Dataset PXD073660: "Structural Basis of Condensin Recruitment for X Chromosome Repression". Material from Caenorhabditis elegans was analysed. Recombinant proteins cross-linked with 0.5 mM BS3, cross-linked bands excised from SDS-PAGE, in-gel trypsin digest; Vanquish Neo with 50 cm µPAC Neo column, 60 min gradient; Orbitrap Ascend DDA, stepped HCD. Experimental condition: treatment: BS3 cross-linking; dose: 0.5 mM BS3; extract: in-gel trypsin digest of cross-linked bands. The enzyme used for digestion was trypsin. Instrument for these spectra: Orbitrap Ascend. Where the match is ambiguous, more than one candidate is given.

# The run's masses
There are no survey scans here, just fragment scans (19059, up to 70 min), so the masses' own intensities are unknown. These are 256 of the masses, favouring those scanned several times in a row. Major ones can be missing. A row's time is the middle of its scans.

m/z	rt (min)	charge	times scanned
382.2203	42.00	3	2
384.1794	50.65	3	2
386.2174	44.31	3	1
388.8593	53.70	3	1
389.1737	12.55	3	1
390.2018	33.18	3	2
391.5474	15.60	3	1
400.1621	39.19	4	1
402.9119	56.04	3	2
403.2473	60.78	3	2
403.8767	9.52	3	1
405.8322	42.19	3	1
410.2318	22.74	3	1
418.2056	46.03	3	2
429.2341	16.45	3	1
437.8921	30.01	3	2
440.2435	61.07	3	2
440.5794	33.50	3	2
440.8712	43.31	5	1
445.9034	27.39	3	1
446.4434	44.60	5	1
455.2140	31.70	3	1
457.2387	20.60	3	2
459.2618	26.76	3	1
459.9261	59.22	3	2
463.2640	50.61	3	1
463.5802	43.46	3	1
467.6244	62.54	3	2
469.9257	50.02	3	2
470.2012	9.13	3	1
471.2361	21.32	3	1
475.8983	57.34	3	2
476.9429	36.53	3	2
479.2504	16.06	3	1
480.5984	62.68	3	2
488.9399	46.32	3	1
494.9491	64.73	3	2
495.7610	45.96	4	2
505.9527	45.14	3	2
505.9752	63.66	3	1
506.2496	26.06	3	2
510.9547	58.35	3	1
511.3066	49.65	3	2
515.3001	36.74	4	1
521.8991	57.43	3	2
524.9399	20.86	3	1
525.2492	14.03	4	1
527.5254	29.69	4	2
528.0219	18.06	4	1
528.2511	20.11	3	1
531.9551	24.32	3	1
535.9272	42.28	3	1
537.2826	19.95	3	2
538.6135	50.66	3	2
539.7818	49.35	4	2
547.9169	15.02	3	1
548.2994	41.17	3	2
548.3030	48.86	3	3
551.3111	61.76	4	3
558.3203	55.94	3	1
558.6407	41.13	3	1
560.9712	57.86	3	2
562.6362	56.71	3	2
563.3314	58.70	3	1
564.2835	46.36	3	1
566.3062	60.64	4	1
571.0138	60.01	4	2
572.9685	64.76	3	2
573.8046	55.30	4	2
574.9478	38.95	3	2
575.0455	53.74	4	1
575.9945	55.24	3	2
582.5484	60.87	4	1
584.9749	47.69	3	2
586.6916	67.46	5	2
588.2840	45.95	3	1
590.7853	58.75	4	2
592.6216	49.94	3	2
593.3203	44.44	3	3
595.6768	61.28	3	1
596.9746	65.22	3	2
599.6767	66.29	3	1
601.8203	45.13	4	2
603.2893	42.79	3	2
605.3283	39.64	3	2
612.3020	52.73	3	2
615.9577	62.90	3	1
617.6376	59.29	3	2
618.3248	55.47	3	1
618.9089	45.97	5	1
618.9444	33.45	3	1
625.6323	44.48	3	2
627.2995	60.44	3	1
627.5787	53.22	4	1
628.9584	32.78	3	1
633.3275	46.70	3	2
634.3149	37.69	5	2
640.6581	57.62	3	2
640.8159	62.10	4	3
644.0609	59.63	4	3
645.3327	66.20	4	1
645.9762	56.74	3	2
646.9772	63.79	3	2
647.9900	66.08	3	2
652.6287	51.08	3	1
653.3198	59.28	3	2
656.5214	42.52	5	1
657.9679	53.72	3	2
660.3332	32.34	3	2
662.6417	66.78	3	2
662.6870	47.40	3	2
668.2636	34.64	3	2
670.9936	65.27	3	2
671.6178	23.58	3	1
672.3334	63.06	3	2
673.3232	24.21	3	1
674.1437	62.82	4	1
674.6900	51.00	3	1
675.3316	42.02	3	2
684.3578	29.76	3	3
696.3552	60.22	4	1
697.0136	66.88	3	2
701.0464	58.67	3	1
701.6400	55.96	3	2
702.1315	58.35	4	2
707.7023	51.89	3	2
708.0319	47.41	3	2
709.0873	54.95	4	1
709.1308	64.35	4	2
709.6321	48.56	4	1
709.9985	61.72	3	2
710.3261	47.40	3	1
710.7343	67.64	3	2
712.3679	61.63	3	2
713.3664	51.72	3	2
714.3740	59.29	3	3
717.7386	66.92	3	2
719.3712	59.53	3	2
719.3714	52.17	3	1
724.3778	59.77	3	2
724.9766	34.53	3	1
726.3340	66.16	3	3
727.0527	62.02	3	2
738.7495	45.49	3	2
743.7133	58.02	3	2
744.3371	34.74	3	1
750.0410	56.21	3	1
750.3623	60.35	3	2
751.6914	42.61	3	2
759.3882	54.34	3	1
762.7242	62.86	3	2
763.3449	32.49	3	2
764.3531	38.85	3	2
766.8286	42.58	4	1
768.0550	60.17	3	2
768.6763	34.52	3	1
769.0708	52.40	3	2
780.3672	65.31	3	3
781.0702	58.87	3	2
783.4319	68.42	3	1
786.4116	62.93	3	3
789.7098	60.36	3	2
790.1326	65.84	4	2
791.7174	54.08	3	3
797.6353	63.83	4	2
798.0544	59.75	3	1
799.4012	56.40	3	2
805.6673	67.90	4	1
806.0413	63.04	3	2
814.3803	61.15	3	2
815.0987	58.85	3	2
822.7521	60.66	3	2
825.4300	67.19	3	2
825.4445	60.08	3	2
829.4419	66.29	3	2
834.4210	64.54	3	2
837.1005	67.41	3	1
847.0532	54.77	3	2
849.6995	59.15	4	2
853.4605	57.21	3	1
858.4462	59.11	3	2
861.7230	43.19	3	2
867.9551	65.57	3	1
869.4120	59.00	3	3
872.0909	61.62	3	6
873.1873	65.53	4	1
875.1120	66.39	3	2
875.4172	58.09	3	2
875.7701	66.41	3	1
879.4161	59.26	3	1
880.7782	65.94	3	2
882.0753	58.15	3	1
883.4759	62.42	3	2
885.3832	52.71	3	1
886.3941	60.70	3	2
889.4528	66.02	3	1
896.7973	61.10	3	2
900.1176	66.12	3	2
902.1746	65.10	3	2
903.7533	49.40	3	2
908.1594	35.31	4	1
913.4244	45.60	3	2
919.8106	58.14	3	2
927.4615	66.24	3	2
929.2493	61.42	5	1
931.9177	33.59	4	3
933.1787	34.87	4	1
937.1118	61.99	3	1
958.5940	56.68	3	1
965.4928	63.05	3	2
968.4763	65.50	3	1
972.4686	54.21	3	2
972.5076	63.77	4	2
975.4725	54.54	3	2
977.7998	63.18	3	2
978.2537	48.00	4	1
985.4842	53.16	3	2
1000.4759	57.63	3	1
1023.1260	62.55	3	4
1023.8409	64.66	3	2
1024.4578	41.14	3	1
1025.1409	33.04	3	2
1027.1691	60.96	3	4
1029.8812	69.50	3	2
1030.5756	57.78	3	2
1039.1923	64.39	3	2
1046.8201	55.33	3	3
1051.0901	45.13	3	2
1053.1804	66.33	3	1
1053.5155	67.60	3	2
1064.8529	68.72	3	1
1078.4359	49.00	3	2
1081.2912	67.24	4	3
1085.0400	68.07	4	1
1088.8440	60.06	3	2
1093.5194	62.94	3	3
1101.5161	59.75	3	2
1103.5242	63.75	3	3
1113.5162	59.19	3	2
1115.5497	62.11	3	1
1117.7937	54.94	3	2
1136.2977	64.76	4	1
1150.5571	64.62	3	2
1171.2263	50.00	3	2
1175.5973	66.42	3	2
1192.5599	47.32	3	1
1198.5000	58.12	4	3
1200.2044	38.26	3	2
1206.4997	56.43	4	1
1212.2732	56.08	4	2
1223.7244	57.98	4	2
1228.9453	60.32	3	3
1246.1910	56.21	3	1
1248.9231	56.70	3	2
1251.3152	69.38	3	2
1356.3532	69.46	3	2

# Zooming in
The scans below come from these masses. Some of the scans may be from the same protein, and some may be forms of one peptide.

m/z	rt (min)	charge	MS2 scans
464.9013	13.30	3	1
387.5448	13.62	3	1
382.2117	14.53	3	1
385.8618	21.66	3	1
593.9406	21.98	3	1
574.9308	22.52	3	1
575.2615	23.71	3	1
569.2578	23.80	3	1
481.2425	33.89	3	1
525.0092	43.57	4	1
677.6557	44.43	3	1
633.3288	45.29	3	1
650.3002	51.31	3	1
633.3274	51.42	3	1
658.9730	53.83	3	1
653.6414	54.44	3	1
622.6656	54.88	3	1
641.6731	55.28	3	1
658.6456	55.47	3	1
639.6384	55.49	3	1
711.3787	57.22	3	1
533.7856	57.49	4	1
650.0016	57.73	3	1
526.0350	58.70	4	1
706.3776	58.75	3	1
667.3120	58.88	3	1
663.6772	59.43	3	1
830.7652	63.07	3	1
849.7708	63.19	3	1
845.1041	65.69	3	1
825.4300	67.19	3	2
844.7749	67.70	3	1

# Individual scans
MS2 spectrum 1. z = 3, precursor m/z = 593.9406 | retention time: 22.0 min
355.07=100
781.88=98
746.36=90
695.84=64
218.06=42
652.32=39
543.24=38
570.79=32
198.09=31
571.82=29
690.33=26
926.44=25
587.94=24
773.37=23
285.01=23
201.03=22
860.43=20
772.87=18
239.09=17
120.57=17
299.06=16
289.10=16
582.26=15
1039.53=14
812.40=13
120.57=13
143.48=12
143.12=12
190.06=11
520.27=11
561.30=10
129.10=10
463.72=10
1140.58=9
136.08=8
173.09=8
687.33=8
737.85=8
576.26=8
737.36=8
Ranked matches:
1) GC[+57.0215]ATSYTLNGH[+57.0215]AATNGK: likely
Source protein: Mitotic chromosome and X-chromosome-associated protein mix-1 (mix-1, Q09591), if the peptide is right
Assignments:
* 129.10 = y1-18
* 136.08 = immonium Y
* 173.09 = internal AT
* 190.06 = a2
* 218.06 = b2
* 289.10 = b3
* 463.72 = y9^2
* 520.27 = y10^2
* 561.30 = y6
* 570.79 = y11^2
* 587.94 = parent-18^3
* 652.32 = y12^2
* 687.33 = y13-17^2
* 695.84 = y13^2
* 737.85 = y14-17^2
* 746.36 = y14^2
* 772.87 = y15-18^2
* 773.37 = y15-17^2
* 781.88 = y15^2
* 812.40 = y8
* 926.44 = y9
* 1039.53 = y10
* 1140.58 = y11

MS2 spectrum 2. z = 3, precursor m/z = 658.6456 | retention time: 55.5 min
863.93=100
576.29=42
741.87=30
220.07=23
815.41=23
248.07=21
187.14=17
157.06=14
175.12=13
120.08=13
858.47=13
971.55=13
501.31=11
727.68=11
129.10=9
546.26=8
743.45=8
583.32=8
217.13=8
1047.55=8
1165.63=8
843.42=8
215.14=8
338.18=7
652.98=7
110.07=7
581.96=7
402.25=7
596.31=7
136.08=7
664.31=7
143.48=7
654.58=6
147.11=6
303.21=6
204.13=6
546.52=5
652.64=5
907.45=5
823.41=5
Ranked matches:
1) C[+57.0215]SPFGMEH[+57.0215]LDEIVVQR: probable
Source protein: Mitotic chromosome and X-chromosome-associated protein mix-1 (mix-1, Q09591)
Assignments:
* 110.07 = immonium H
* 120.08 = immonium F
* 175.12 = y1
* 220.07 = a2
* 248.07 = b2
* 402.25 = y3
* 501.31 = y4
* 576.29 = y14^3
* 583.32 = y9^2
* 652.64 = parent-18^3
* 652.98 = parent-18^3 M+1
* 741.87 = y12^2
* 743.45 = y6
* 815.41 = y13^2
* 858.47 = y7
* 863.93 = y14^2
* 907.45 = y15^2
* 971.55 = y8
* 1165.63 = y9

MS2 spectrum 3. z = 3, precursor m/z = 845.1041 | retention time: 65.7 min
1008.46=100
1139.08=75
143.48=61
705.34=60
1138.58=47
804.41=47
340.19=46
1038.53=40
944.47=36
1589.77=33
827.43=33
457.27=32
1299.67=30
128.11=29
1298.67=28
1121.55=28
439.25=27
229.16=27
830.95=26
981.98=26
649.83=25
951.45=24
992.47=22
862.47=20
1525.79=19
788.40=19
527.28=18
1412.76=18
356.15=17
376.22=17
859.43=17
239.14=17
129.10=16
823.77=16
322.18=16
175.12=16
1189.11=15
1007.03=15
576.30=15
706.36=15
Ranked matches:
1) [+43.0058]-ITTVLNMKPEEILGM[+15.9949]VEEAAGTK: possible
Source protein: Mitotic chromosome and X-chromosome-associated protein mix-1 (mix-1, Q09591), if the peptide is right
Assignments:
* 129.10 = a1
* 356.15 = internal PEE
* 376.22 = y4
* 576.30 = y6
* 705.34 = y7
* 804.41 = y8
* 823.77 = parent-64^3
* 859.43 = y16^2
* 944.47 = y10-64
* 951.45 = y9
* 981.98 = y18^2
* 1008.46 = y10
* 1038.53 = y19^2
* 1121.55 = y11
* 1138.58 = y21^2
* 1139.08 = y21^2 M+1
* 1189.11 = y22^2
* 1299.67 = b11
* 1412.76 = b12
* 1589.77 = y15

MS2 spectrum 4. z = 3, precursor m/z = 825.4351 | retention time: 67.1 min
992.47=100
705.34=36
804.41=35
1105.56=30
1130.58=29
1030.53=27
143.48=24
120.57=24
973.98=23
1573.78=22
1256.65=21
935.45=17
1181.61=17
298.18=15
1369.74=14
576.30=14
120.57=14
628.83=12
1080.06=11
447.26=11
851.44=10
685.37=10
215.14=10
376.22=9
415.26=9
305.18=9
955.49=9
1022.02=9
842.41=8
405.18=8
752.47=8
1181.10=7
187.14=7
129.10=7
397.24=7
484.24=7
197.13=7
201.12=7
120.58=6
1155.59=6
Ranked matches:
1) ITTVLNMKPEEILGMVEEAAGTK: confident
Source protein: Mitotic chromosome and X-chromosome-associated protein mix-1 (mix-1, Q09591)
Assignments:
* 129.10 = y1-18
* 187.14 = a2
* 197.13 = b2-18
* 201.12 = internal TV
* 215.14 = b2
* 298.18 = b3-18
* 305.18 = y3
* 376.22 = y4
* 397.24 = b4-18
* 415.26 = b4
* 447.26 = y5
* 484.24 = internal KPEE
* 576.30 = y6
* 628.83 = b11^2
* 685.37 = b12^2
* 705.34 = y7
* 804.41 = y8
* 851.44 = y16^2
* 935.45 = y9
* 973.98 = y18^2
* 992.47 = y10
* 1022.02 = y19-17^2
* 1030.53 = y19^2
* 1080.06 = y20^2
* 1105.56 = y11
* 1130.58 = y21^2
* 1155.59 = b22-18^2
* 1181.10 = y22^2
* 1181.61 = y22^2 M+1
* 1256.65 = b11
* 1369.74 = b12
* 1573.78 = y15

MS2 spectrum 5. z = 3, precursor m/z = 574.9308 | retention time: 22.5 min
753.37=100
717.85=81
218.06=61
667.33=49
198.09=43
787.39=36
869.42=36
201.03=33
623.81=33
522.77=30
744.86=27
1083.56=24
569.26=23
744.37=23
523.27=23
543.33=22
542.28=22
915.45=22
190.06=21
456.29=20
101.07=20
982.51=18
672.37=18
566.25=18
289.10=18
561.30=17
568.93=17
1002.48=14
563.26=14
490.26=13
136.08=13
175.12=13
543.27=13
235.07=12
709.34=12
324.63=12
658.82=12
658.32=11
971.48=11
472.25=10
Ranked matches:
1) GC[+57.0215]ATSYTLNGHAATNGK: confident
Source protein: Mitotic chromosome and X-chromosome-associated protein mix-1 (mix-1, Q09591)
Assignments:
* 136.08 = immonium Y
* 190.06 = a2
* 218.06 = b2
* 289.10 = b3
* 472.25 = y5-18
* 490.26 = y5
* 542.28 = y11^2
* 561.30 = y6
* 568.93 = parent-18^3
* 569.26 = parent-17^3
* 623.81 = y12^2
* 658.32 = y13-18^2
* 658.82 = y13-17^2
* 667.33 = y13^2
* 709.34 = y14-17^2
* 717.85 = y14^2
* 744.37 = y15-18^2
* 744.86 = y15-17^2
* 753.37 = y15^2
* 869.42 = y9
* 982.51 = y10
* 1083.56 = y11

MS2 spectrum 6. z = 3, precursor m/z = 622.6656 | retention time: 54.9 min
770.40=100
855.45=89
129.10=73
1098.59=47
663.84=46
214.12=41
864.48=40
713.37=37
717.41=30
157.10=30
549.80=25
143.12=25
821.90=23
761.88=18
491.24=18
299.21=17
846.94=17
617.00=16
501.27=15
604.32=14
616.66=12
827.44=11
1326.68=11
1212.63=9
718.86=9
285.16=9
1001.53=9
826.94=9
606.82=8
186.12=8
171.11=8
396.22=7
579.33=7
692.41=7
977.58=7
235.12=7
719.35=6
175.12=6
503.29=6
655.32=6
Ranked matches:
1) GVGLNVNNPHFLIMQGR: confident
Source protein: Mitotic chromosome and X-chromosome-associated protein mix-1 (mix-1, Q09591)
Assignments:
* 129.10 = a2
* 143.12 = internal GL-28
* 157.10 = b2
* 171.11 = internal GL
* 175.12 = y1
* 186.12 = a3
* 214.12 = b3
* 235.12 = internal PH
* 285.16 = internal GLN
* 491.24 = y4
* 501.27 = y8^2
* 549.80 = y9^2
* 604.32 = y5
* 606.82 = y10^2
* 616.66 = parent-18^3
* 617.00 = parent-17^3
* 655.32 = y11-17^2
* 663.84 = y11^2
* 713.37 = y12^2
* 717.41 = y6
* 761.88 = y13-17^2
* 770.40 = y13^2
* 826.94 = y14^2
* 827.44 = y14^2 M+1
* 846.94 = y15-17^2
* 855.45 = y15^2
* 864.48 = y7
* 1001.53 = y8
* 1098.59 = y9
* 1212.63 = y10
* 1326.68 = y11

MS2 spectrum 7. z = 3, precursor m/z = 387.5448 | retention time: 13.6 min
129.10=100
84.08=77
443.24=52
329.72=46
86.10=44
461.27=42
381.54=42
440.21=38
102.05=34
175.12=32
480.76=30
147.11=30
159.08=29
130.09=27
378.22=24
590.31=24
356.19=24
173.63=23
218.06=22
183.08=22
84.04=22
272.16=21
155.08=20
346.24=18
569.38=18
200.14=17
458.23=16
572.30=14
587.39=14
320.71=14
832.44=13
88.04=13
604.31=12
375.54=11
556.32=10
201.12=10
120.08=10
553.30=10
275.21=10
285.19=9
Ranked matches:
1) [+42.0106]-SAKEIEDAKK: probable
Source protein: Mitotic chromosome and X-chromosome-associated protein mix-1 (mix-1, Q09591)
Assignments:
* 84.04 = immonium E-18
* 84.08 = immonium K-17
* 86.10 = immonium L/I
* 88.04 = immonium D
* 102.05 = a1
* 129.10 = y1-18
* 130.09 = y1-17
* 147.11 = y1
* 173.63 = y3^2
* 183.08 = b2-18
* 275.21 = y2
* 346.24 = y3
* 381.54 = parent-18^3
* 440.21 = b4-18
* 458.23 = b4
* 461.27 = y4
* 553.30 = b5-18
* 572.30 = y5-18
* 590.31 = y5
* 832.44 = y7

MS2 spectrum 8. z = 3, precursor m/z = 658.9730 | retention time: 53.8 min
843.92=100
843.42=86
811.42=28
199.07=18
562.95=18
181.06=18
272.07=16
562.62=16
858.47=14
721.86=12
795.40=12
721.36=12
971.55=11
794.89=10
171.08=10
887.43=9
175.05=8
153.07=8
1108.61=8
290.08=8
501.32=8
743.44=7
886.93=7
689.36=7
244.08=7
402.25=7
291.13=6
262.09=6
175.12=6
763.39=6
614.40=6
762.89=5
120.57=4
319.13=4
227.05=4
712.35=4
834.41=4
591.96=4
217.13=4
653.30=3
Against scan 2, this peptide measures about 0.98 Da heavier. Recurring here: that scan's y1, y3, y4, y6, y7 and y8.
Ranked matches:
1) [+42.0106]-C[+57.0215]SPFGM[+15.9949]EHLDEIVVQR: probable
Source protein: Mitotic chromosome and X-chromosome-associated protein mix-1 (mix-1, Q09591)
Assignments:
* 175.05 = a1
* 175.12 = y1
* 262.09 = a2
* 272.07 = b2-18
* 290.08 = b2
* 402.25 = y3
* 501.32 = y4
* 562.62 = y14^3
* 562.95 = y14^3 M+1
* 614.40 = y5
* 653.30 = parent-17^3
* 689.36 = y12-64^2
* 712.35 = y12-18^2
* 721.36 = y12^2
* 721.86 = y12^2 M+1
* 743.44 = y6
* 762.89 = y13-64^2
* 763.39 = y13-64^2 M+1
* 794.89 = y13^2
* 795.40 = y13^2 M+1
* 811.42 = y14-64^2
* 834.41 = y14-18^2
* 843.42 = y14^2
* 843.92 = y14^2 M+1
* 858.47 = y7
* 886.93 = y15^2
* 887.43 = y15^2 M+1
* 971.55 = y8
* 1108.61 = y9

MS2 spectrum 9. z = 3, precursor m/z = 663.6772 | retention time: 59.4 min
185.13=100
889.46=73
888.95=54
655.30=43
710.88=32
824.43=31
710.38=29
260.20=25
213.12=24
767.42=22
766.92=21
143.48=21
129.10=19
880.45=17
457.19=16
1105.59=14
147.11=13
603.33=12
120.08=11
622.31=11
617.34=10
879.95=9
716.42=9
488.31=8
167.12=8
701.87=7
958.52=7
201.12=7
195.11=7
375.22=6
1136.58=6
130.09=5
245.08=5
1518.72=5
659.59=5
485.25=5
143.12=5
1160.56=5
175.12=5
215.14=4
Ranked matches:
1) [+42.0106]-GIEDLGEKFNQLDLDLK: likely
Source protein: Mitotic chromosome and X-chromosome-associated protein mix-1 (mix-1, Q09591), if the peptide is right
Assignments:
* 120.08 = immonium F
* 129.10 = y1-18
* 130.09 = y1-17
* 147.11 = y1
* 185.13 = a2
* 195.11 = b2-18
* 213.12 = b2
* 245.08 = internal ED
* 260.20 = y2
* 375.22 = y3
* 457.19 = b4
* 488.31 = y4
* 603.33 = y5
* 617.34 = y10^2
* 701.87 = y12-17^2
* 710.38 = y12^2
* 710.88 = y12^2 M+1
* 716.42 = y6
* 766.92 = y13^2
* 767.42 = y13^2 M+1
* 824.43 = y14^2
* 879.95 = y15-18^2
* 880.45 = y15-17^2
* 888.95 = y15^2
* 889.46 = y15^2 M+1
* 958.52 = y8
* 1105.59 = y9

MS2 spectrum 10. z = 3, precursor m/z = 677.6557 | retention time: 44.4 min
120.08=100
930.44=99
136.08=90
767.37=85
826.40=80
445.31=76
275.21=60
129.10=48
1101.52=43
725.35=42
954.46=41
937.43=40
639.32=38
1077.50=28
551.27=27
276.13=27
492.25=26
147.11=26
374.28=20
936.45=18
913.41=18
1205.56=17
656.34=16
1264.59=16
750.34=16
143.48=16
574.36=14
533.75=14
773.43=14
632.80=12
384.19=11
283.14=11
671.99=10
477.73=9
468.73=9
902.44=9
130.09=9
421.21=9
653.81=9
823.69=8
Ranked matches:
1) KYEAFQYFQTC[+47.9847]EAVKK: probable
Source protein: Mitotic chromosome and X-chromosome-associated protein mix-1 (mix-1, Q09591)
Assignments:
* 120.08 = immonium F
* 129.10 = y1-18
* 130.09 = y1-17
* 136.08 = immonium Y
* 147.11 = y1
* 275.21 = y2
* 276.13 = internal FQ
* 374.28 = y3
* 384.19 = b6^2
* 421.21 = b3
* 445.31 = y4
* 468.73 = y8-18^2
* 477.73 = y8^2
* 492.25 = b4
* 551.27 = y9^2
* 574.36 = y5
* 632.80 = y10^2
* 639.32 = b5
* 653.81 = b10^2
* 725.35 = y6
* 750.34 = b6-17
* 767.37 = b6
* 826.40 = y7
* 902.44 = a7
* 913.41 = b7-17
* 930.44 = b7
* 936.45 = y8-18
* 937.43 = y8-17
* 954.46 = y8
* 1077.50 = b8
* 1101.52 = y9
* 1205.56 = b9
* 1264.59 = y10

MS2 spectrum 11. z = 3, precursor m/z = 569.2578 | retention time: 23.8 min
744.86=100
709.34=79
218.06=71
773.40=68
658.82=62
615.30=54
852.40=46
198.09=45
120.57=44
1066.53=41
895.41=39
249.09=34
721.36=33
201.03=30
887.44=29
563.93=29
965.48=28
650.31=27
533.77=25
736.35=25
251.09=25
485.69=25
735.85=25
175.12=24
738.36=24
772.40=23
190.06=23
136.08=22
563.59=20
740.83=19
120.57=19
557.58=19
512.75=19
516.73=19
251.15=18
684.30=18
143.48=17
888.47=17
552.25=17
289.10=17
Relative to scan 5, the neutral mass is about 17.02 Da lighter. Shared peaks include that scan's b2 and b3. Moved by the same mass, divided by the ion's charge: that scan's y9 to 852.40, y10 to 965.48, y11 to 1066.53, y11^2 to 533.77, y12^2 to 615.30.
Ranked matches:
1) GC[+57.0215]ATSYTLNGHAATN[-17.0265]GK: likely
Source protein: Mitotic chromosome and X-chromosome-associated protein mix-1 (mix-1, Q09591), if the peptide is right
Assignments:
* 136.08 = immonium Y
* 190.06 = a2
* 218.06 = b2
* 289.10 = b3
* 533.77 = y11^2
* 563.59 = parent-17^3
* 615.30 = y12^2
* 658.82 = y13^2
* 709.34 = y14^2
* 735.85 = y15-18^2
* 736.35 = y15-17^2
* 738.36 = y8
* 744.86 = y15^2
* 852.40 = y9
* 965.48 = y10
* 1066.53 = y11

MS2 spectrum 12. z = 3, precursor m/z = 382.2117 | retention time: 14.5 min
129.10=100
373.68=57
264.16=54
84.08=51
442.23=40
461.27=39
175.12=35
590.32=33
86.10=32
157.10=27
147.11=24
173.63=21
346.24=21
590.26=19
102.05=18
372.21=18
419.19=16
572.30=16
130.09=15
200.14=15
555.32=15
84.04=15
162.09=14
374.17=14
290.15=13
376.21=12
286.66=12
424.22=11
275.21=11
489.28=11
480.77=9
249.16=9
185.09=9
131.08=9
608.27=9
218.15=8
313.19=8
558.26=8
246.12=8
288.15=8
Against scan 7, the neutral mass is about 16.00 Da lighter. The peaks in common include scan 7's y1, y2, y3, y3^2, y4 and y5. Shifted by that mass: that scan's b4 to 442.23.
Ranked matches:
1) [+26.0157]-SAKEIEDAKK: probable
Source protein: Mitotic chromosome and X-chromosome-associated protein mix-1 (mix-1, Q09591)
Assignments:
* 84.04 = immonium E-18
* 84.08 = immonium K-17
* 86.10 = immonium L/I
* 102.05 = immonium E
* 129.10 = y1-18
* 130.09 = y1-17
* 147.11 = y1
* 157.10 = b3^2
* 173.63 = y3^2
* 185.09 = b2
* 200.14 = internal AK
* 275.21 = y2
* 286.66 = y5-18^2
* 313.19 = b3
* 346.24 = y3
* 376.21 = parent-18^3
* 424.22 = b4-18
* 442.23 = b4
* 461.27 = y4
* 480.77 = y8^2
* 555.32 = b5
* 572.30 = y5-18
* 590.32 = y5

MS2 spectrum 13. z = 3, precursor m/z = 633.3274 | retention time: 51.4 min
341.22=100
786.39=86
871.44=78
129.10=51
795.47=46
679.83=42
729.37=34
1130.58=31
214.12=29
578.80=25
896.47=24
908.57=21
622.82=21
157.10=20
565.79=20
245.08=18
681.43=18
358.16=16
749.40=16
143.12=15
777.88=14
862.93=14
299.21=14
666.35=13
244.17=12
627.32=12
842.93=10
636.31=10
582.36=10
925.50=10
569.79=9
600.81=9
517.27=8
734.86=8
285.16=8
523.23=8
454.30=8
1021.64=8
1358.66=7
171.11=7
Against scan 6, the neutral mass is about 31.99 Da heavier. Shared peaks include scan 6's b2 and b3. Moved by the same mass, divided by the ion's charge: that scan's y4 to 523.23, y5 to 636.31, y6 to 749.40, y7 to 896.47, y8^2 to 517.27.
Ranked matches:
1) GVGLNVNNPHFLIM[+31.9898]QGR: probable
Source protein: Mitotic chromosome and X-chromosome-associated protein mix-1 (mix-1, Q09591)
Assignments:
* 129.10 = a2
* 143.12 = internal GL-28
* 157.10 = b2
* 171.11 = internal GL
* 214.12 = b3
* 285.16 = internal GLN
* 517.27 = y8^2
* 523.23 = y4
* 565.79 = y9^2
* 627.32 = parent-18^3
* 636.31 = y5
* 679.83 = y11^2
* 729.37 = y12^2
* 749.40 = y6
* 777.88 = y13-17^2
* 786.39 = y13^2
* 842.93 = y14^2
* 862.93 = y15-17^2
* 871.44 = y15^2
* 896.47 = y7
* 1130.58 = y9
* 1358.66 = y11

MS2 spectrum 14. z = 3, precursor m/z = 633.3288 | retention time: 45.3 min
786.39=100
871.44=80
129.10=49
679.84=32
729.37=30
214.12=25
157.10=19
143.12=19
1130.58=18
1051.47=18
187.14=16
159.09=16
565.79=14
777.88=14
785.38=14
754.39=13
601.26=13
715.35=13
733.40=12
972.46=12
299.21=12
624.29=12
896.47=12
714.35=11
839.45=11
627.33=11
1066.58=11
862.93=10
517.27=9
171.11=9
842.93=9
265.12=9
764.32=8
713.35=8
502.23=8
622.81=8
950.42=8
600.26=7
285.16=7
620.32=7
Ranked matches:
1) GVGLNVNNPH[+15.9949]FLIM[+15.9949]QGR: possible
Source protein: Mitotic chromosome and X-chromosome-associated protein mix-1 (mix-1, Q09591), if the peptide is right
Assignments:
* 129.10 = a2
* 143.12 = internal GL-28
* 157.10 = b2
* 171.11 = internal GL
* 214.12 = b3
* 285.16 = internal GLN
* 517.27 = y8^2
* 565.79 = y9^2
* 620.32 = y5
* 622.81 = y10^2
* 627.33 = parent-18^3
* 679.84 = y11^2
* 729.37 = y12^2
* 733.40 = y6
* 754.39 = y13-64^2
* 777.88 = y13-17^2
* 786.39 = y13^2
* 839.45 = y15-64^2
* 842.93 = y14^2
* 862.93 = y15-17^2
* 871.44 = y15^2
* 1066.58 = y9-64
* 1130.58 = y9

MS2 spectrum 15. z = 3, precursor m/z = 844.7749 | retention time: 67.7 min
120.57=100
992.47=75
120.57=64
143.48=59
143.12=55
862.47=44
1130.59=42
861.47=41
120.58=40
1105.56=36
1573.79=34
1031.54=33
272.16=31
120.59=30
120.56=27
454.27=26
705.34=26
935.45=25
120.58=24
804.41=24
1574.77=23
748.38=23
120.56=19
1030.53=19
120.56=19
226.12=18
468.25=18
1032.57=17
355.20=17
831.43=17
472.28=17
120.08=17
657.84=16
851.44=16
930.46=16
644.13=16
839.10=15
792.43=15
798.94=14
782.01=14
Ranked matches:
1) [+42.0106]-ITTVLNM[+15.9949]KPEEILGMVEEAAGTK: unlikely
Source protein: Mitotic chromosome and X-chromosome-associated protein mix-1 (mix-1, Q09591), if the peptide is right
Assignments:
* 355.20 = internal KPE
* 657.84 = b11^2
* 705.34 = y7
* 804.41 = y8
* 831.43 = b7
* 839.10 = parent-17^3
* 851.44 = y16^2
* 935.45 = y9
* 992.47 = y10
* 1105.56 = y11
* 1573.79 = y15

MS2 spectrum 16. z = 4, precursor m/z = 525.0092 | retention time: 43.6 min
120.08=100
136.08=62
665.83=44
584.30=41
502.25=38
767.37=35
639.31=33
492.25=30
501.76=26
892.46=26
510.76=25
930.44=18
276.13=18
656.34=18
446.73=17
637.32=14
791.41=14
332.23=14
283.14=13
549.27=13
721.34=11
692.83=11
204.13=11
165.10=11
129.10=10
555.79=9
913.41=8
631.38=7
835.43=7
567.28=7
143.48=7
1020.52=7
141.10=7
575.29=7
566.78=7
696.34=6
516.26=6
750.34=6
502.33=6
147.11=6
Compared with scan 10, the neutral mass is about 66.06 Da heavier. Recurring here: scan 10's b4, b5, b6, b7 and y1. Moved by the same mass, divided by the ion's charge: that scan's y6 to 791.41, y7 to 892.46, y8 to 1020.52, y8^2 to 510.76, y9^2 to 584.30.
Ranked matches:
1) KYEAFQYFQTC[+57.0215]EAVK[+57.0215]K: likely
2) KYEAFQYFQTC[+57.0215]EAVKK[+57.0215]: unlikely
Localization is not certain.
Source protein: Mitotic chromosome and X-chromosome-associated protein mix-1 (mix-1, Q09591), if the peptide is right
Assignments (first sequence):
* 120.08 = immonium F
* 129.10 = y1-18
* 136.08 = immonium Y
* 147.11 = y1
* 276.13 = internal FQ
* 332.23 = y2
* 446.73 = y7^2
* 492.25 = b4
* 501.76 = y8-18^2
* 502.25 = y8-17^2
* 502.33 = y4
* 510.76 = y8^2
* 575.29 = y9-18^2
* 584.30 = y9^2
* 631.38 = y5
* 639.31 = b5
* 665.83 = y10^2
* 721.34 = y11-17^2
* 750.34 = b6-17
* 767.37 = b6
* 791.41 = y6
* 892.46 = y7
* 913.41 = b7-17
* 930.44 = b7
* 1020.52 = y8

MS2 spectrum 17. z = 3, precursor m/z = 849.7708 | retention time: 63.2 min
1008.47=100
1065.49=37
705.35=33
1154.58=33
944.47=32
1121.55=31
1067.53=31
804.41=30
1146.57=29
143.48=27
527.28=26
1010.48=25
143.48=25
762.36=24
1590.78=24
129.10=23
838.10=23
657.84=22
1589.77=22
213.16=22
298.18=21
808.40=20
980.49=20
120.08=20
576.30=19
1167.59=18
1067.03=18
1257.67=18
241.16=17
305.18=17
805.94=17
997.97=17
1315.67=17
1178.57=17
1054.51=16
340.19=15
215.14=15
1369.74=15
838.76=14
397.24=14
Ranked matches:
1) ITTVLNMK[+57.0215]PEEILGM[+15.9949]VEEAAGTK: unlikely
Source protein: Mitotic chromosome and X-chromosome-associated protein mix-1 (mix-1, Q09591), if the peptide is right
Assignments:
* 129.10 = y1-18
* 213.16 = internal VL
* 215.14 = b2
* 298.18 = b3-18
* 305.18 = y3
* 397.24 = b4-18
* 576.30 = y6
* 705.35 = y7
* 804.41 = y8
* 944.47 = y17-18^2
* 1008.47 = y10
* 1010.48 = y18^2
* 1067.03 = y19^2
* 1067.53 = y19^2 M+1
* 1121.55 = y11
* 1589.77 = y15
* 1590.78 = y15 M+1

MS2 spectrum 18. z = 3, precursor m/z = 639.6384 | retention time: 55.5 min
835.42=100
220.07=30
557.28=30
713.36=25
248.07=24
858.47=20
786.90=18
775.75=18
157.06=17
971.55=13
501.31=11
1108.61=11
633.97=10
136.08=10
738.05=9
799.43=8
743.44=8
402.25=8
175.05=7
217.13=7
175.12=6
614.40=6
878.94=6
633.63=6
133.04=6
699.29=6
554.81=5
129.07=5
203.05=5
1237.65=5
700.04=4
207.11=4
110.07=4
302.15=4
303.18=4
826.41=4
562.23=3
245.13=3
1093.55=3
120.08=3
Relative to scan 2, this peptide measures about 57.02 Da lighter. Recurring here: scan 2's b2, y1, y3, y4, y6, y7 and y8. Moved by the same mass, divided by the ion's charge: that scan's y9 to 1108.61, y9^2 to 554.81, y12^2 to 713.36, y13^2 to 786.90, y14^2 to 835.42.
Ranked matches:
1) C[+57.0215]SPFGMEHLDEIVVQR: confident
Source protein: Mitotic chromosome and X-chromosome-associated protein mix-1 (mix-1, Q09591)
Assignments:
* 110.07 = immonium H
* 120.08 = immonium F
* 133.04 = a1
* 175.12 = y1
* 217.13 = internal PF-28
* 220.07 = a2
* 245.13 = internal PF
* 248.07 = b2
* 302.15 = internal PFG
* 303.18 = y2
* 402.25 = y3
* 501.31 = y4
* 554.81 = y9^2
* 557.28 = y14^3
* 562.23 = internal PFGME
* 614.40 = y5
* 633.63 = parent-18^3
* 633.97 = parent-17^3
* 699.29 = internal PFGMEH
* 713.36 = y12^2
* 743.44 = y6
* 786.90 = y13^2
* 826.41 = y14-18^2
* 835.42 = y14^2
* 858.47 = y7
* 878.94 = y15^2
* 971.55 = y8
* 1108.61 = y9
* 1237.65 = y10

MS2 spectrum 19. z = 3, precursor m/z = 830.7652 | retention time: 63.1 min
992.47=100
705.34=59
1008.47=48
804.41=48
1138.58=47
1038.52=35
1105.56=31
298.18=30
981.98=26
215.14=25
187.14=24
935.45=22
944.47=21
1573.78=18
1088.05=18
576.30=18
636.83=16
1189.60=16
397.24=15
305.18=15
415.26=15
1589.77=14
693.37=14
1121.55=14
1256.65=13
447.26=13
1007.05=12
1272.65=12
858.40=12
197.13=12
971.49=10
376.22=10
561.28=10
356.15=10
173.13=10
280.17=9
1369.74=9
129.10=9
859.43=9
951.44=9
Compared with scan 4, the neutral mass is about 15.99 Da heavier. The peaks in common include that scan's y5, y6, y7, y8, y9, y10, y11 and y15. Shifted by that mass, divided by the ion's charge: that scan's b11 to 1272.65, b11^2 to 636.83, b12^2 to 693.37, y18^2 to 981.98, y19^2 to 1038.52.
Ranked matches:
1) ITTVLNM[+15.9949]KPEEILGMVEEAAGTK: likely
2) ITTVLNMKPEEILGM[+15.9949]VEEAAGTK: unlikely
Localization is not certain.
Source protein: Mitotic chromosome and X-chromosome-associated protein mix-1 (mix-1, Q09591)
Assignments (first sequence):
* 129.10 = y1-18
* 187.14 = a2
* 197.13 = b2-18
* 215.14 = b2
* 298.18 = b3-18
* 305.18 = y3
* 356.15 = internal PEE
* 376.22 = y4
* 397.24 = b4-18
* 415.26 = b4
* 447.26 = y5
* 576.30 = y6
* 636.83 = b11^2
* 693.37 = b12^2
* 705.34 = y7
* 804.41 = y8
* 935.45 = y9
* 981.98 = y18^2
* 992.47 = y10
* 1038.52 = y19^2
* 1088.05 = y20^2
* 1105.56 = y11
* 1138.58 = y21^2
* 1272.65 = b11
* 1573.78 = y15

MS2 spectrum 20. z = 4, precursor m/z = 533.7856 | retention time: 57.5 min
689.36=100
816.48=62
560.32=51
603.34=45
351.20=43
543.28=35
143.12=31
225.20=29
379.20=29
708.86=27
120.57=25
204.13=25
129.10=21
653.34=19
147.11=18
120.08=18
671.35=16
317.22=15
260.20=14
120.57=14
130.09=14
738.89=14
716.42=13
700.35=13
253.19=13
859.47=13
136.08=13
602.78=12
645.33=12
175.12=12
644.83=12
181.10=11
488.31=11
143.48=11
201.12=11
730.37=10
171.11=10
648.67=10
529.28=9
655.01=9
Ranked matches:
1) KGIEDLGEK[+57.0215]FNQLDLDLK: unlikely
2) KGIEDLGE[+57.0215]KFNQLDLDLK: unlikely
Localization is not certain.
Source protein: Mitotic chromosome and X-chromosome-associated protein mix-1 (mix-1, Q09591), if the peptide is right
Assignments (first sequence):
* 120.08 = immonium F
* 129.10 = y1-18
* 130.09 = y1-17
* 147.11 = y1
* 260.20 = y2
* 488.31 = y4
* 529.28 = parent-18^4
* 543.28 = b5
* 603.34 = y5
* 644.83 = b11^2
* 645.33 = b11^2 M+1
* 700.35 = b12-17^2
* 708.86 = b12^2
* 716.42 = y6
* 730.37 = y12-17^2
* 738.89 = y12^2

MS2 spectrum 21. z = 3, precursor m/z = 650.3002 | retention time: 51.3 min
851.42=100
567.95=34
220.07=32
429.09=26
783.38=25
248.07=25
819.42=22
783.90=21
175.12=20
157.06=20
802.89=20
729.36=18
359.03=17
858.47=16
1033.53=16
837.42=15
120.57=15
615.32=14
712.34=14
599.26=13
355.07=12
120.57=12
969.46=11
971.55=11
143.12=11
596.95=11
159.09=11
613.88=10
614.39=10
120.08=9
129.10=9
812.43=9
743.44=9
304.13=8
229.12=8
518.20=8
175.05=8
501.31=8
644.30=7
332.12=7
Compared with scan 2, the neutral mass is about 25.04 Da lighter. Recurring here: that scan's b2, y1, y4, y6, y7 and y8. Shifted by that mass, divided by the ion's charge: that scan's y12^2 to 729.36, y13^2 to 802.89, y14^2 to 851.42, y14^3 to 567.95.
Ranked matches:
1) C[+57.0215]SPFGM[+15.9949]EH[+15.9949]LDEIVVQR: likely
Source protein: Mitotic chromosome and X-chromosome-associated protein mix-1 (mix-1, Q09591), if the peptide is right
Assignments:
* 120.08 = immonium F
* 175.12 = y1
* 220.07 = a2
* 229.12 = internal LD
* 248.07 = b2
* 501.31 = y4
* 567.95 = y14^3
* 596.95 = y15^3
* 644.30 = parent-18^3
* 729.36 = y12^2
* 743.44 = y6
* 802.89 = y13^2
* 819.42 = y14-64^2
* 851.42 = y14^2
* 858.47 = y7
* 971.55 = y8

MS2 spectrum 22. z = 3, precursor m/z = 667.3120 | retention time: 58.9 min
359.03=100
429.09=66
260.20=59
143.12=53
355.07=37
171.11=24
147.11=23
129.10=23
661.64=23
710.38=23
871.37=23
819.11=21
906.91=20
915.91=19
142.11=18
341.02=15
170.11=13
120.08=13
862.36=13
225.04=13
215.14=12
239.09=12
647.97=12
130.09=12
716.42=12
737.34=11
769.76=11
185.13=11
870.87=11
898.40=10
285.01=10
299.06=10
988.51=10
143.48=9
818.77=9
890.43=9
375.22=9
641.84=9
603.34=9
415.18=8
Ranked matches:
1) GIEDLGEKFNQLDLDLK and an iron(III) ion in place of three protons (+52.911 Da), position not fixed by the fragments: possible
Source protein: Mitotic chromosome and X-chromosome-associated protein mix-1 (mix-1, Q09591), if the peptide is right
Assignments:
* 120.08 = immonium F
* 129.10 = y1-18
* 130.09 = y1-17
* 143.12 = a2
* 147.11 = y1
* 171.11 = b2
* 260.20 = y2
* 375.22 = y3
* 603.34 = y5
* 661.64 = parent-17^3
* 710.38 = y12^2
* 716.42 = y6
* 862.36 = b15-17^2
* 870.87 = b15^2

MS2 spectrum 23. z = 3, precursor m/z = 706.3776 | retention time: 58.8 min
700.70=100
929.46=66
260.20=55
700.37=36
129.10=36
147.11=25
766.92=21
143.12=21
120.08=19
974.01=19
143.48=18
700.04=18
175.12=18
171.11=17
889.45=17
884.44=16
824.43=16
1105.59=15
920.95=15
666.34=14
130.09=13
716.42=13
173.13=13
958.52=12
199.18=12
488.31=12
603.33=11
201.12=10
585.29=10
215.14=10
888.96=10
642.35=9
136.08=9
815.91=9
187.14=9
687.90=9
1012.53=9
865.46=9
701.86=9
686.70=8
Ranked matches:
1) [+42.0106]-KGIEDLGEKFNQLDLDLK: probable
Source protein: Mitotic chromosome and X-chromosome-associated protein mix-1 (mix-1, Q09591)
Assignments:
* 120.08 = immonium F
* 129.10 = y1-18
* 130.09 = y1-17
* 143.12 = a1
* 147.11 = y1
* 171.11 = b1
* 260.20 = y2
* 488.31 = y4
* 585.29 = b5
* 603.33 = y5
* 700.37 = parent-18^3
* 700.70 = parent-17^3
* 701.86 = y12-17^2
* 716.42 = y6
* 766.92 = y13^2
* 824.43 = y14^2
* 884.44 = b8
* 888.96 = y15^2
* 920.95 = b16-17^2
* 929.46 = b16^2
* 958.52 = y8
* 974.01 = y17^2
* 1012.53 = b9
* 1105.59 = y9

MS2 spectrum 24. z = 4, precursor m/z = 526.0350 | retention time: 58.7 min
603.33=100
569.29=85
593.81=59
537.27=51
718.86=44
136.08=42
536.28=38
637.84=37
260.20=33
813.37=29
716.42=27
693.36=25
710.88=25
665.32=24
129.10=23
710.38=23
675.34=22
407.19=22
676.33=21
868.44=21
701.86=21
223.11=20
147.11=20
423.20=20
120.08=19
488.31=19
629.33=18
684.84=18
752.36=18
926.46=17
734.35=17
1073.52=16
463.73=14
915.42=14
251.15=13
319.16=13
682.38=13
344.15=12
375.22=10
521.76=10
Relative to scan 23, the neutral mass is about 16.00 Da lighter. Shared peaks include scan 23's y1, y2, y4, y5 and y6. Shifted by that mass: scan 23's b5 to 569.29, b8 to 868.44.
Ranked matches:
1) [+26.0157]-KGIEDLGEKFNQLDLDLK: likely
Source protein: Mitotic chromosome and X-chromosome-associated protein mix-1 (mix-1, Q09591), if the peptide is right
Assignments:
* 120.08 = immonium F
* 129.10 = y1-18
* 147.11 = y1
* 260.20 = y2
* 344.15 = internal DLD
* 375.22 = y3
* 488.31 = y4
* 569.29 = b5
* 603.33 = y5
* 629.33 = b11^2
* 682.38 = b6
* 684.84 = b12-17^2
* 693.36 = b12^2
* 701.86 = y12-17^2
* 710.38 = y12^2
* 710.88 = y12^2 M+1
* 716.42 = y6
* 868.44 = b8

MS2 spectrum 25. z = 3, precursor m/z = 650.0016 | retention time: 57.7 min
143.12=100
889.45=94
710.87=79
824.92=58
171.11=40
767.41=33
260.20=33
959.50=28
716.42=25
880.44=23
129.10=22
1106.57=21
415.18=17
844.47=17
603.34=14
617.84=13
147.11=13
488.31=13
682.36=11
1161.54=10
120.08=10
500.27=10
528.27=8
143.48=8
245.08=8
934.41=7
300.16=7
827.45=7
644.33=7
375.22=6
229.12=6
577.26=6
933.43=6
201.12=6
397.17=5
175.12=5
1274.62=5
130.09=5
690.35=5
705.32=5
Relative to scan 23, the neutral mass is about 169.13 Da lighter. Recurring here: that scan's y1, y2, y4, y5 and y6. Moved by the same mass, divided by the ion's charge: scan 23's y13^2 to 682.36 (y11^2 here), y17^2 to 889.45 (y15^2 here).
Ranked matches:
1) GIEDLGEKFN[+0.9840]QLDLDLK: confident
Source protein: Mitotic chromosome and X-chromosome-associated protein mix-1 (mix-1, Q09591)
Assignments:
* 120.08 = immonium F
* 129.10 = y1-18
* 130.09 = y1-17
* 143.12 = a2
* 147.11 = y1
* 171.11 = b2
* 201.12 = internal DL-28
* 229.12 = internal DL
* 245.08 = internal ED
* 260.20 = y2
* 300.16 = b3
* 375.22 = y3
* 397.17 = b4-18
* 415.18 = b4
* 488.31 = y4
* 500.27 = a5
* 528.27 = b5
* 603.34 = y5
* 617.84 = y10^2
* 682.36 = y11^2
* 710.87 = y12^2
* 716.42 = y6
* 767.41 = y13^2
* 824.92 = y14^2
* 827.45 = y7-17
* 844.47 = y7
* 880.44 = y15-18^2
* 889.45 = y15^2
* 959.50 = y8
* 1106.57 = y9

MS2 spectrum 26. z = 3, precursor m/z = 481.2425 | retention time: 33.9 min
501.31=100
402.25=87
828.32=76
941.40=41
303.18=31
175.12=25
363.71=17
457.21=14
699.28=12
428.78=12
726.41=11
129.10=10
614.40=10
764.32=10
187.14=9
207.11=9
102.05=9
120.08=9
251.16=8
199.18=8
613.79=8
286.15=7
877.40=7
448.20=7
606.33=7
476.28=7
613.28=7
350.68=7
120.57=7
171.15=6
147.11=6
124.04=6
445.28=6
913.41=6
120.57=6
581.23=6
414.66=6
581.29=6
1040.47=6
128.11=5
Against scan 18, the neutral mass is about 475.19 Da lighter. The peaks in common include scan 18's y1, y2, y3, y4 and y5.
Ranked matches:
1) GM[+15.9949]EHLDEIVVQR: probable
2) GMEH[+15.9949]LDEIVVQR: unlikely
Localization is not certain.
Source protein: Mitotic chromosome and X-chromosome-associated protein mix-1 (mix-1, Q09591)
Assignments (first sequence):
* 102.05 = immonium E
* 175.12 = y1
* 251.16 = y4^2
* 286.15 = y2-17
* 303.18 = y2
* 363.71 = y6-17^2
* 402.25 = y3
* 414.66 = b7^2
* 501.31 = y4
* 614.40 = y5
* 699.28 = b6
* 726.41 = y6-17
* 764.32 = b7-64
* 828.32 = b7
* 877.40 = b8-64
* 913.41 = a8
* 941.40 = b8
* 1040.47 = b9

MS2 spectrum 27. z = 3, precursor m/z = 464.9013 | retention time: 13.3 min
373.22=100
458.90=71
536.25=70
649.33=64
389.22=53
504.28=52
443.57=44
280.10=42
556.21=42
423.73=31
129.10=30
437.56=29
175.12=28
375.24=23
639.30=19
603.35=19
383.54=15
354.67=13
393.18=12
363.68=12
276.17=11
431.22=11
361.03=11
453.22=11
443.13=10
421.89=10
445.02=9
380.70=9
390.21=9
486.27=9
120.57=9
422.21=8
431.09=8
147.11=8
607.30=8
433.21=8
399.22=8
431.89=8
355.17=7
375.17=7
Ranked matches:
1) EDRKNM[+15.9949]VEVTR: confident
Source protein: Mitotic chromosome and X-chromosome-associated protein mix-1 (mix-1, Q09591)
Assignments:
* 175.12 = y1
* 276.17 = y2
* 375.24 = y3
* 383.54 = y9^3
* 421.89 = y10^3
* 443.57 = parent-64^3
* 458.90 = parent-18^3
* 486.27 = y4-18
* 504.28 = y4
* 603.35 = y5

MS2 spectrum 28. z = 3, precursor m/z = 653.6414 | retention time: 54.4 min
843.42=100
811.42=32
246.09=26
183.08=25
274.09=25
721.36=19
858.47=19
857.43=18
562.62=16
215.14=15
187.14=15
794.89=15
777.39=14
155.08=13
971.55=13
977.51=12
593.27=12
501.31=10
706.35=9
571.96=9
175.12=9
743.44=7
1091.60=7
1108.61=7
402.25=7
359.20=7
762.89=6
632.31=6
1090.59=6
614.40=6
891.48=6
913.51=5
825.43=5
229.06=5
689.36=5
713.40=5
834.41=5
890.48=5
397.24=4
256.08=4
Compared with scan 2, the neutral mass is about 15.01 Da lighter. Shared peaks include that scan's y1, y3, y4, y6, y7 and y8.
Ranked matches:
1) [+26.0157]-C[+57.0215]SPFGM[+15.9949]EHLDEIVVQR: probable
Source protein: Mitotic chromosome and X-chromosome-associated protein mix-1 (mix-1, Q09591)
Assignments:
* 175.12 = y1
* 246.09 = a2
* 256.08 = b2-18
* 274.09 = b2
* 402.25 = y3
* 501.31 = y4
* 562.62 = y14^3
* 614.40 = y5
* 632.31 = parent-64^3
* 689.36 = y12-64^2
* 721.36 = y12^2
* 743.44 = y6
* 762.89 = y13-64^2
* 794.89 = y13^2
* 811.42 = y14-64^2
* 834.41 = y14-18^2
* 843.42 = y14^2
* 858.47 = y7
* 971.55 = y8
* 1090.59 = y9-18
* 1091.60 = y9-18 M+1
* 1108.61 = y9

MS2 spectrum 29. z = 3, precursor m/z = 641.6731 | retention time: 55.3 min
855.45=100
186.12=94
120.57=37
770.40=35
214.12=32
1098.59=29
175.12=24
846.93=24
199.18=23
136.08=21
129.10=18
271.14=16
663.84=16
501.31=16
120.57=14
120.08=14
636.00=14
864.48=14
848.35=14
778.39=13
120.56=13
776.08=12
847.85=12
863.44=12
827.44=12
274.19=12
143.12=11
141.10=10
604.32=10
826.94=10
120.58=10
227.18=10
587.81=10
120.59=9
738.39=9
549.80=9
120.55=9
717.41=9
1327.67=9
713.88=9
Relative to scan 6, the neutral mass is about 57.02 Da heavier. Recurring here: scan 6's y6, y7, y9, y9^2, y11^2, y13^2, y14^2 and y15^2. Moved by the same mass: that scan's b2 to 214.12, b3 to 271.14.
Ranked matches:
1) [+57.0215]-GVGLNVNNPHFLIMQGR: likely
Source protein: Mitotic chromosome and X-chromosome-associated protein mix-1 (mix-1, Q09591), if the peptide is right
Assignments:
* 120.08 = immonium F
* 175.12 = y1
* 186.12 = a2
* 199.18 = internal LI-28
* 214.12 = b2
* 227.18 = internal LI
* 271.14 = b3
* 549.80 = y9^2
* 604.32 = y5
* 636.00 = parent-17^3
* 663.84 = y11^2
* 717.41 = y6
* 770.40 = y13^2
* 826.94 = y14^2
* 827.44 = y14^2 M+1
* 846.93 = y15-17^2
* 855.45 = y15^2
* 864.48 = y7
* 1098.59 = y9

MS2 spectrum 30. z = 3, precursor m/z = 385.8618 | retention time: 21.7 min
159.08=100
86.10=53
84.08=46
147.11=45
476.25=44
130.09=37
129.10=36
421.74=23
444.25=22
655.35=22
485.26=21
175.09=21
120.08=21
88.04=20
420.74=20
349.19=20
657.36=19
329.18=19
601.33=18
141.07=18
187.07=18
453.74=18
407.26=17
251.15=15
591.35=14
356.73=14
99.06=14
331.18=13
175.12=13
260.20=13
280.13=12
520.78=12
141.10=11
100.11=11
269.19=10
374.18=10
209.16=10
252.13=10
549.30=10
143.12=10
Ranked matches:
1) DAEK[+57.0215]TM[+15.9949]FLK: likely
Source protein: Mitotic chromosome and X-chromosome-associated protein mix-1 (mix-1, Q09591), if the peptide is right
Assignments:
* 84.08 = immonium K-17
* 86.10 = immonium L/I
* 88.04 = a1
* 120.08 = immonium F
* 129.10 = y1-18
* 130.09 = y1-17
* 147.11 = y1
* 159.08 = a2
* 187.07 = b2
* 260.20 = y2
* 407.26 = y3
* 420.74 = y6^2
* 476.25 = y7-18^2
* 485.26 = y7^2
* 520.78 = y8^2
* 591.35 = y5-64
* 655.35 = y5

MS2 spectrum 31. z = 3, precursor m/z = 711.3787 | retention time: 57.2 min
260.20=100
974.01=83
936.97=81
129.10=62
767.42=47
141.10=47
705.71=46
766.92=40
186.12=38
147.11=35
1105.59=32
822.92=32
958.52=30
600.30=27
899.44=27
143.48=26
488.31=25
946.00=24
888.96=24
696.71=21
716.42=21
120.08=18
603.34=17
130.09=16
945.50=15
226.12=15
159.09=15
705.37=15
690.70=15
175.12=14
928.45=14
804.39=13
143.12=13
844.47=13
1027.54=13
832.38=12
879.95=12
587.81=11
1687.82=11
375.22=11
Relative to scan 23, this peptide measures about 15.00 Da heavier. Shared peaks include that scan's y4, y5, y6, y8, y9, y13^2, y15^2 and y17^2. Moved by the same mass, divided by the ion's charge: scan 23's b5 to 600.30, b8 to 899.44, b9 to 1027.54, b16^2 to 936.97.
Ranked matches:
1) K[+57.0215]GIEDLGEKFNQLDLDLK: possible
2) [+57.0215]-KGIEDLGEKFNQLDLDLK: unlikely
Localization is not certain.
Source protein: Mitotic chromosome and X-chromosome-associated protein mix-1 (mix-1, Q09591)
Assignments (first sequence):
* 120.08 = immonium F
* 129.10 = y1-18
* 130.09 = y1-17
* 147.11 = y1
* 226.12 = b2-17
* 260.20 = y2
* 375.22 = y3
* 488.31 = y4
* 587.81 = b10^2
* 600.30 = b5
* 603.34 = y5
* 705.37 = parent-18^3
* 705.71 = parent-17^3
* 716.42 = y6
* 766.92 = y13^2
* 767.42 = y13^2 M+1
* 822.92 = b14^2
* 844.47 = y7
* 879.95 = y15-18^2
* 888.96 = y15^2
* 899.44 = b8
* 928.45 = b16-17^2
* 936.97 = b16^2
* 945.50 = y16^2
* 946.00 = y16^2 M+1
* 958.52 = y8
* 974.01 = y17^2
* 1027.54 = b9
* 1105.59 = y9

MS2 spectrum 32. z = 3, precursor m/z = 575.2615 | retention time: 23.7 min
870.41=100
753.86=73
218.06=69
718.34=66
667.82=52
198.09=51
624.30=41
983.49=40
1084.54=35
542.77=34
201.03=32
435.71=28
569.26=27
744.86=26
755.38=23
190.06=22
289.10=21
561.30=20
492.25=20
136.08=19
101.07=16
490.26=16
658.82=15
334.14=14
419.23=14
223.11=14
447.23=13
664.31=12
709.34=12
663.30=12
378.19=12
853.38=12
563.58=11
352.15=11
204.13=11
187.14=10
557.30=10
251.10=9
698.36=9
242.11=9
Relative to scan 5, this peptide measures about 0.99 Da heavier. Shared peaks include scan 5's b2, b3, y5 and y6. Shifted by that mass, divided by the ion's charge: scan 5's y9 to 870.41, y10 to 983.49, y11 to 1084.54, y11^2 to 542.77, y12^2 to 624.30.
Ranked matches:
1) GC[+57.0215]ATSYTLN[+0.9840]GHAATNGK: confident
Source protein: Mitotic chromosome and X-chromosome-associated protein mix-1 (mix-1, Q09591)
Assignments:
* 136.08 = immonium Y
* 190.06 = a2
* 204.13 = y2
* 218.06 = b2
* 223.11 = internal SY-28
* 251.10 = internal SY
* 289.10 = b3
* 334.14 = internal TSY-18
* 352.15 = internal TSY
* 378.19 = y8^2
* 419.23 = y4
* 435.71 = y9^2
* 490.26 = y5
* 492.25 = y10^2
* 542.77 = y11^2
* 561.30 = y6
* 569.26 = parent-18^3
* 624.30 = y12^2
* 658.82 = y13-18^2
* 667.82 = y13^2
* 698.36 = y7
* 709.34 = y14-18^2
* 718.34 = y14^2
* 744.86 = y15-18^2
* 753.86 = y15^2
* 755.38 = y8
* 853.38 = y9-17
* 870.41 = y9
* 983.49 = y10
* 1084.54 = y11

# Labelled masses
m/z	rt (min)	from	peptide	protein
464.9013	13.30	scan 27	EDRKNM[+15.9949]VEVTR	mix-1
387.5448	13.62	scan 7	[+42.0106]-SAKEIEDAKK	mix-1
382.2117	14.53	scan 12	[+26.0157]-SAKEIEDAKK	mix-1
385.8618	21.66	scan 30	DAEK[+57.0215]TM[+15.9949]FLK (uncertain)	mix-1, if the peptide is right
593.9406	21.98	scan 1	GC[+57.0215]ATSYTLNGH[+57.0215]AATNGK (uncertain)	mix-1, if the peptide is right
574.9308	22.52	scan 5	GC[+57.0215]ATSYTLNGHAATNGK	mix-1
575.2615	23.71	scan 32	GC[+57.0215]ATSYTLN[+0.9840]GHAATNGK	mix-1
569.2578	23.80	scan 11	GC[+57.0215]ATSYTLNGHAATN[-17.0265]GK (uncertain)	mix-1, if the peptide is right
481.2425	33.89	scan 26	GM[+15.9949]EHLDEIVVQR (site uncertain)	mix-1
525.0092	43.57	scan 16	KYEAFQYFQTC[+57.0215]EAVK[+57.0215]K (uncertain)	mix-1, if the peptide is right
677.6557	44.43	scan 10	KYEAFQYFQTC[+47.9847]EAVKK	mix-1
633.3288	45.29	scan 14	GVGLNVNNPH[+15.9949]FLIM[+15.9949]QGR (only a guess)	mix-1, if the peptide is right
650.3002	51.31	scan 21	C[+57.0215]SPFGM[+15.9949]EH[+15.9949]LDEIVVQR (uncertain)	mix-1, if the peptide is right
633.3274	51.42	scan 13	GVGLNVNNPHFLIM[+31.9898]QGR	mix-1
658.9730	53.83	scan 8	[+42.0106]-C[+57.0215]SPFGM[+15.9949]EHLDEIVVQR	mix-1
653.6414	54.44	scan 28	[+26.0157]-C[+57.0215]SPFGM[+15.9949]EHLDEIVVQR	mix-1
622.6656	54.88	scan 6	GVGLNVNNPHFLIMQGR	mix-1
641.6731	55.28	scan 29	[+57.0215]-GVGLNVNNPHFLIMQGR (uncertain)	mix-1, if the peptide is right
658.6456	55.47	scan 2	C[+57.0215]SPFGMEH[+57.0215]LDEIVVQR	mix-1
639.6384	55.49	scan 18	C[+57.0215]SPFGMEHLDEIVVQR	mix-1
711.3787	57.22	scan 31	K[+57.0215]GIEDLGEKFNQLDLDLK (site uncertain)	mix-1
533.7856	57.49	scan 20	KGIEDLGEK[+57.0215]FNQLDLDLK (only a guess)	mix-1, if the peptide is right
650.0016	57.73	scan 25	GIEDLGEKFN[+0.9840]QLDLDLK	mix-1
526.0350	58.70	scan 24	[+26.0157]-KGIEDLGEKFNQLDLDLK (uncertain)	mix-1, if the peptide is right
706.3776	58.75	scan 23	[+42.0106]-KGIEDLGEKFNQLDLDLK	mix-1
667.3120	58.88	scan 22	GIEDLGEKFNQLDLDLK, carrying an iron(III) ion in place of three protons (+52.911 Da) at an undetermined site (only a guess)	mix-1, if the peptide is right
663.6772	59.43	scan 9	[+42.0106]-GIEDLGEKFNQLDLDLK (uncertain)	mix-1, if the peptide is right
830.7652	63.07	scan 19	ITTVLNM[+15.9949]KPEEILGMVEEAAGTK (site uncertain)	mix-1
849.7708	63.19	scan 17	ITTVLNMK[+57.0215]PEEILGM[+15.9949]VEEAAGTK (only a guess)	mix-1, if the peptide is right
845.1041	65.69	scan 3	[+43.0058]-ITTVLNMKPEEILGM[+15.9949]VEEAAGTK (only a guess)	mix-1, if the peptide is right
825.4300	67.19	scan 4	ITTVLNMKPEEILGMVEEAAGTK	mix-1
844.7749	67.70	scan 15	[+42.0106]-ITTVLNM[+15.9949]KPEEILGMVEEAAGTK (only a guess)	mix-1, if the peptide is right

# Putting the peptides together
- Scans 2, 4, 5, 6, 7, 8, 10, 12, 13, 18, 19, 23, 25, 26, 27, 28, 31 and 32: 10 peptides of Mitotic chromosome and X-chromosome-associated protein mix-1 (mix-1, Q09591). These scans cover residues 86-101, 111-127, 134-173, 213-223 and 234-276 of its 1244 residues. Scans 1, 3, 9, 11, 14, 15, 16, 17, 20, 21, 22, 24, 29 and 30 may belong here too.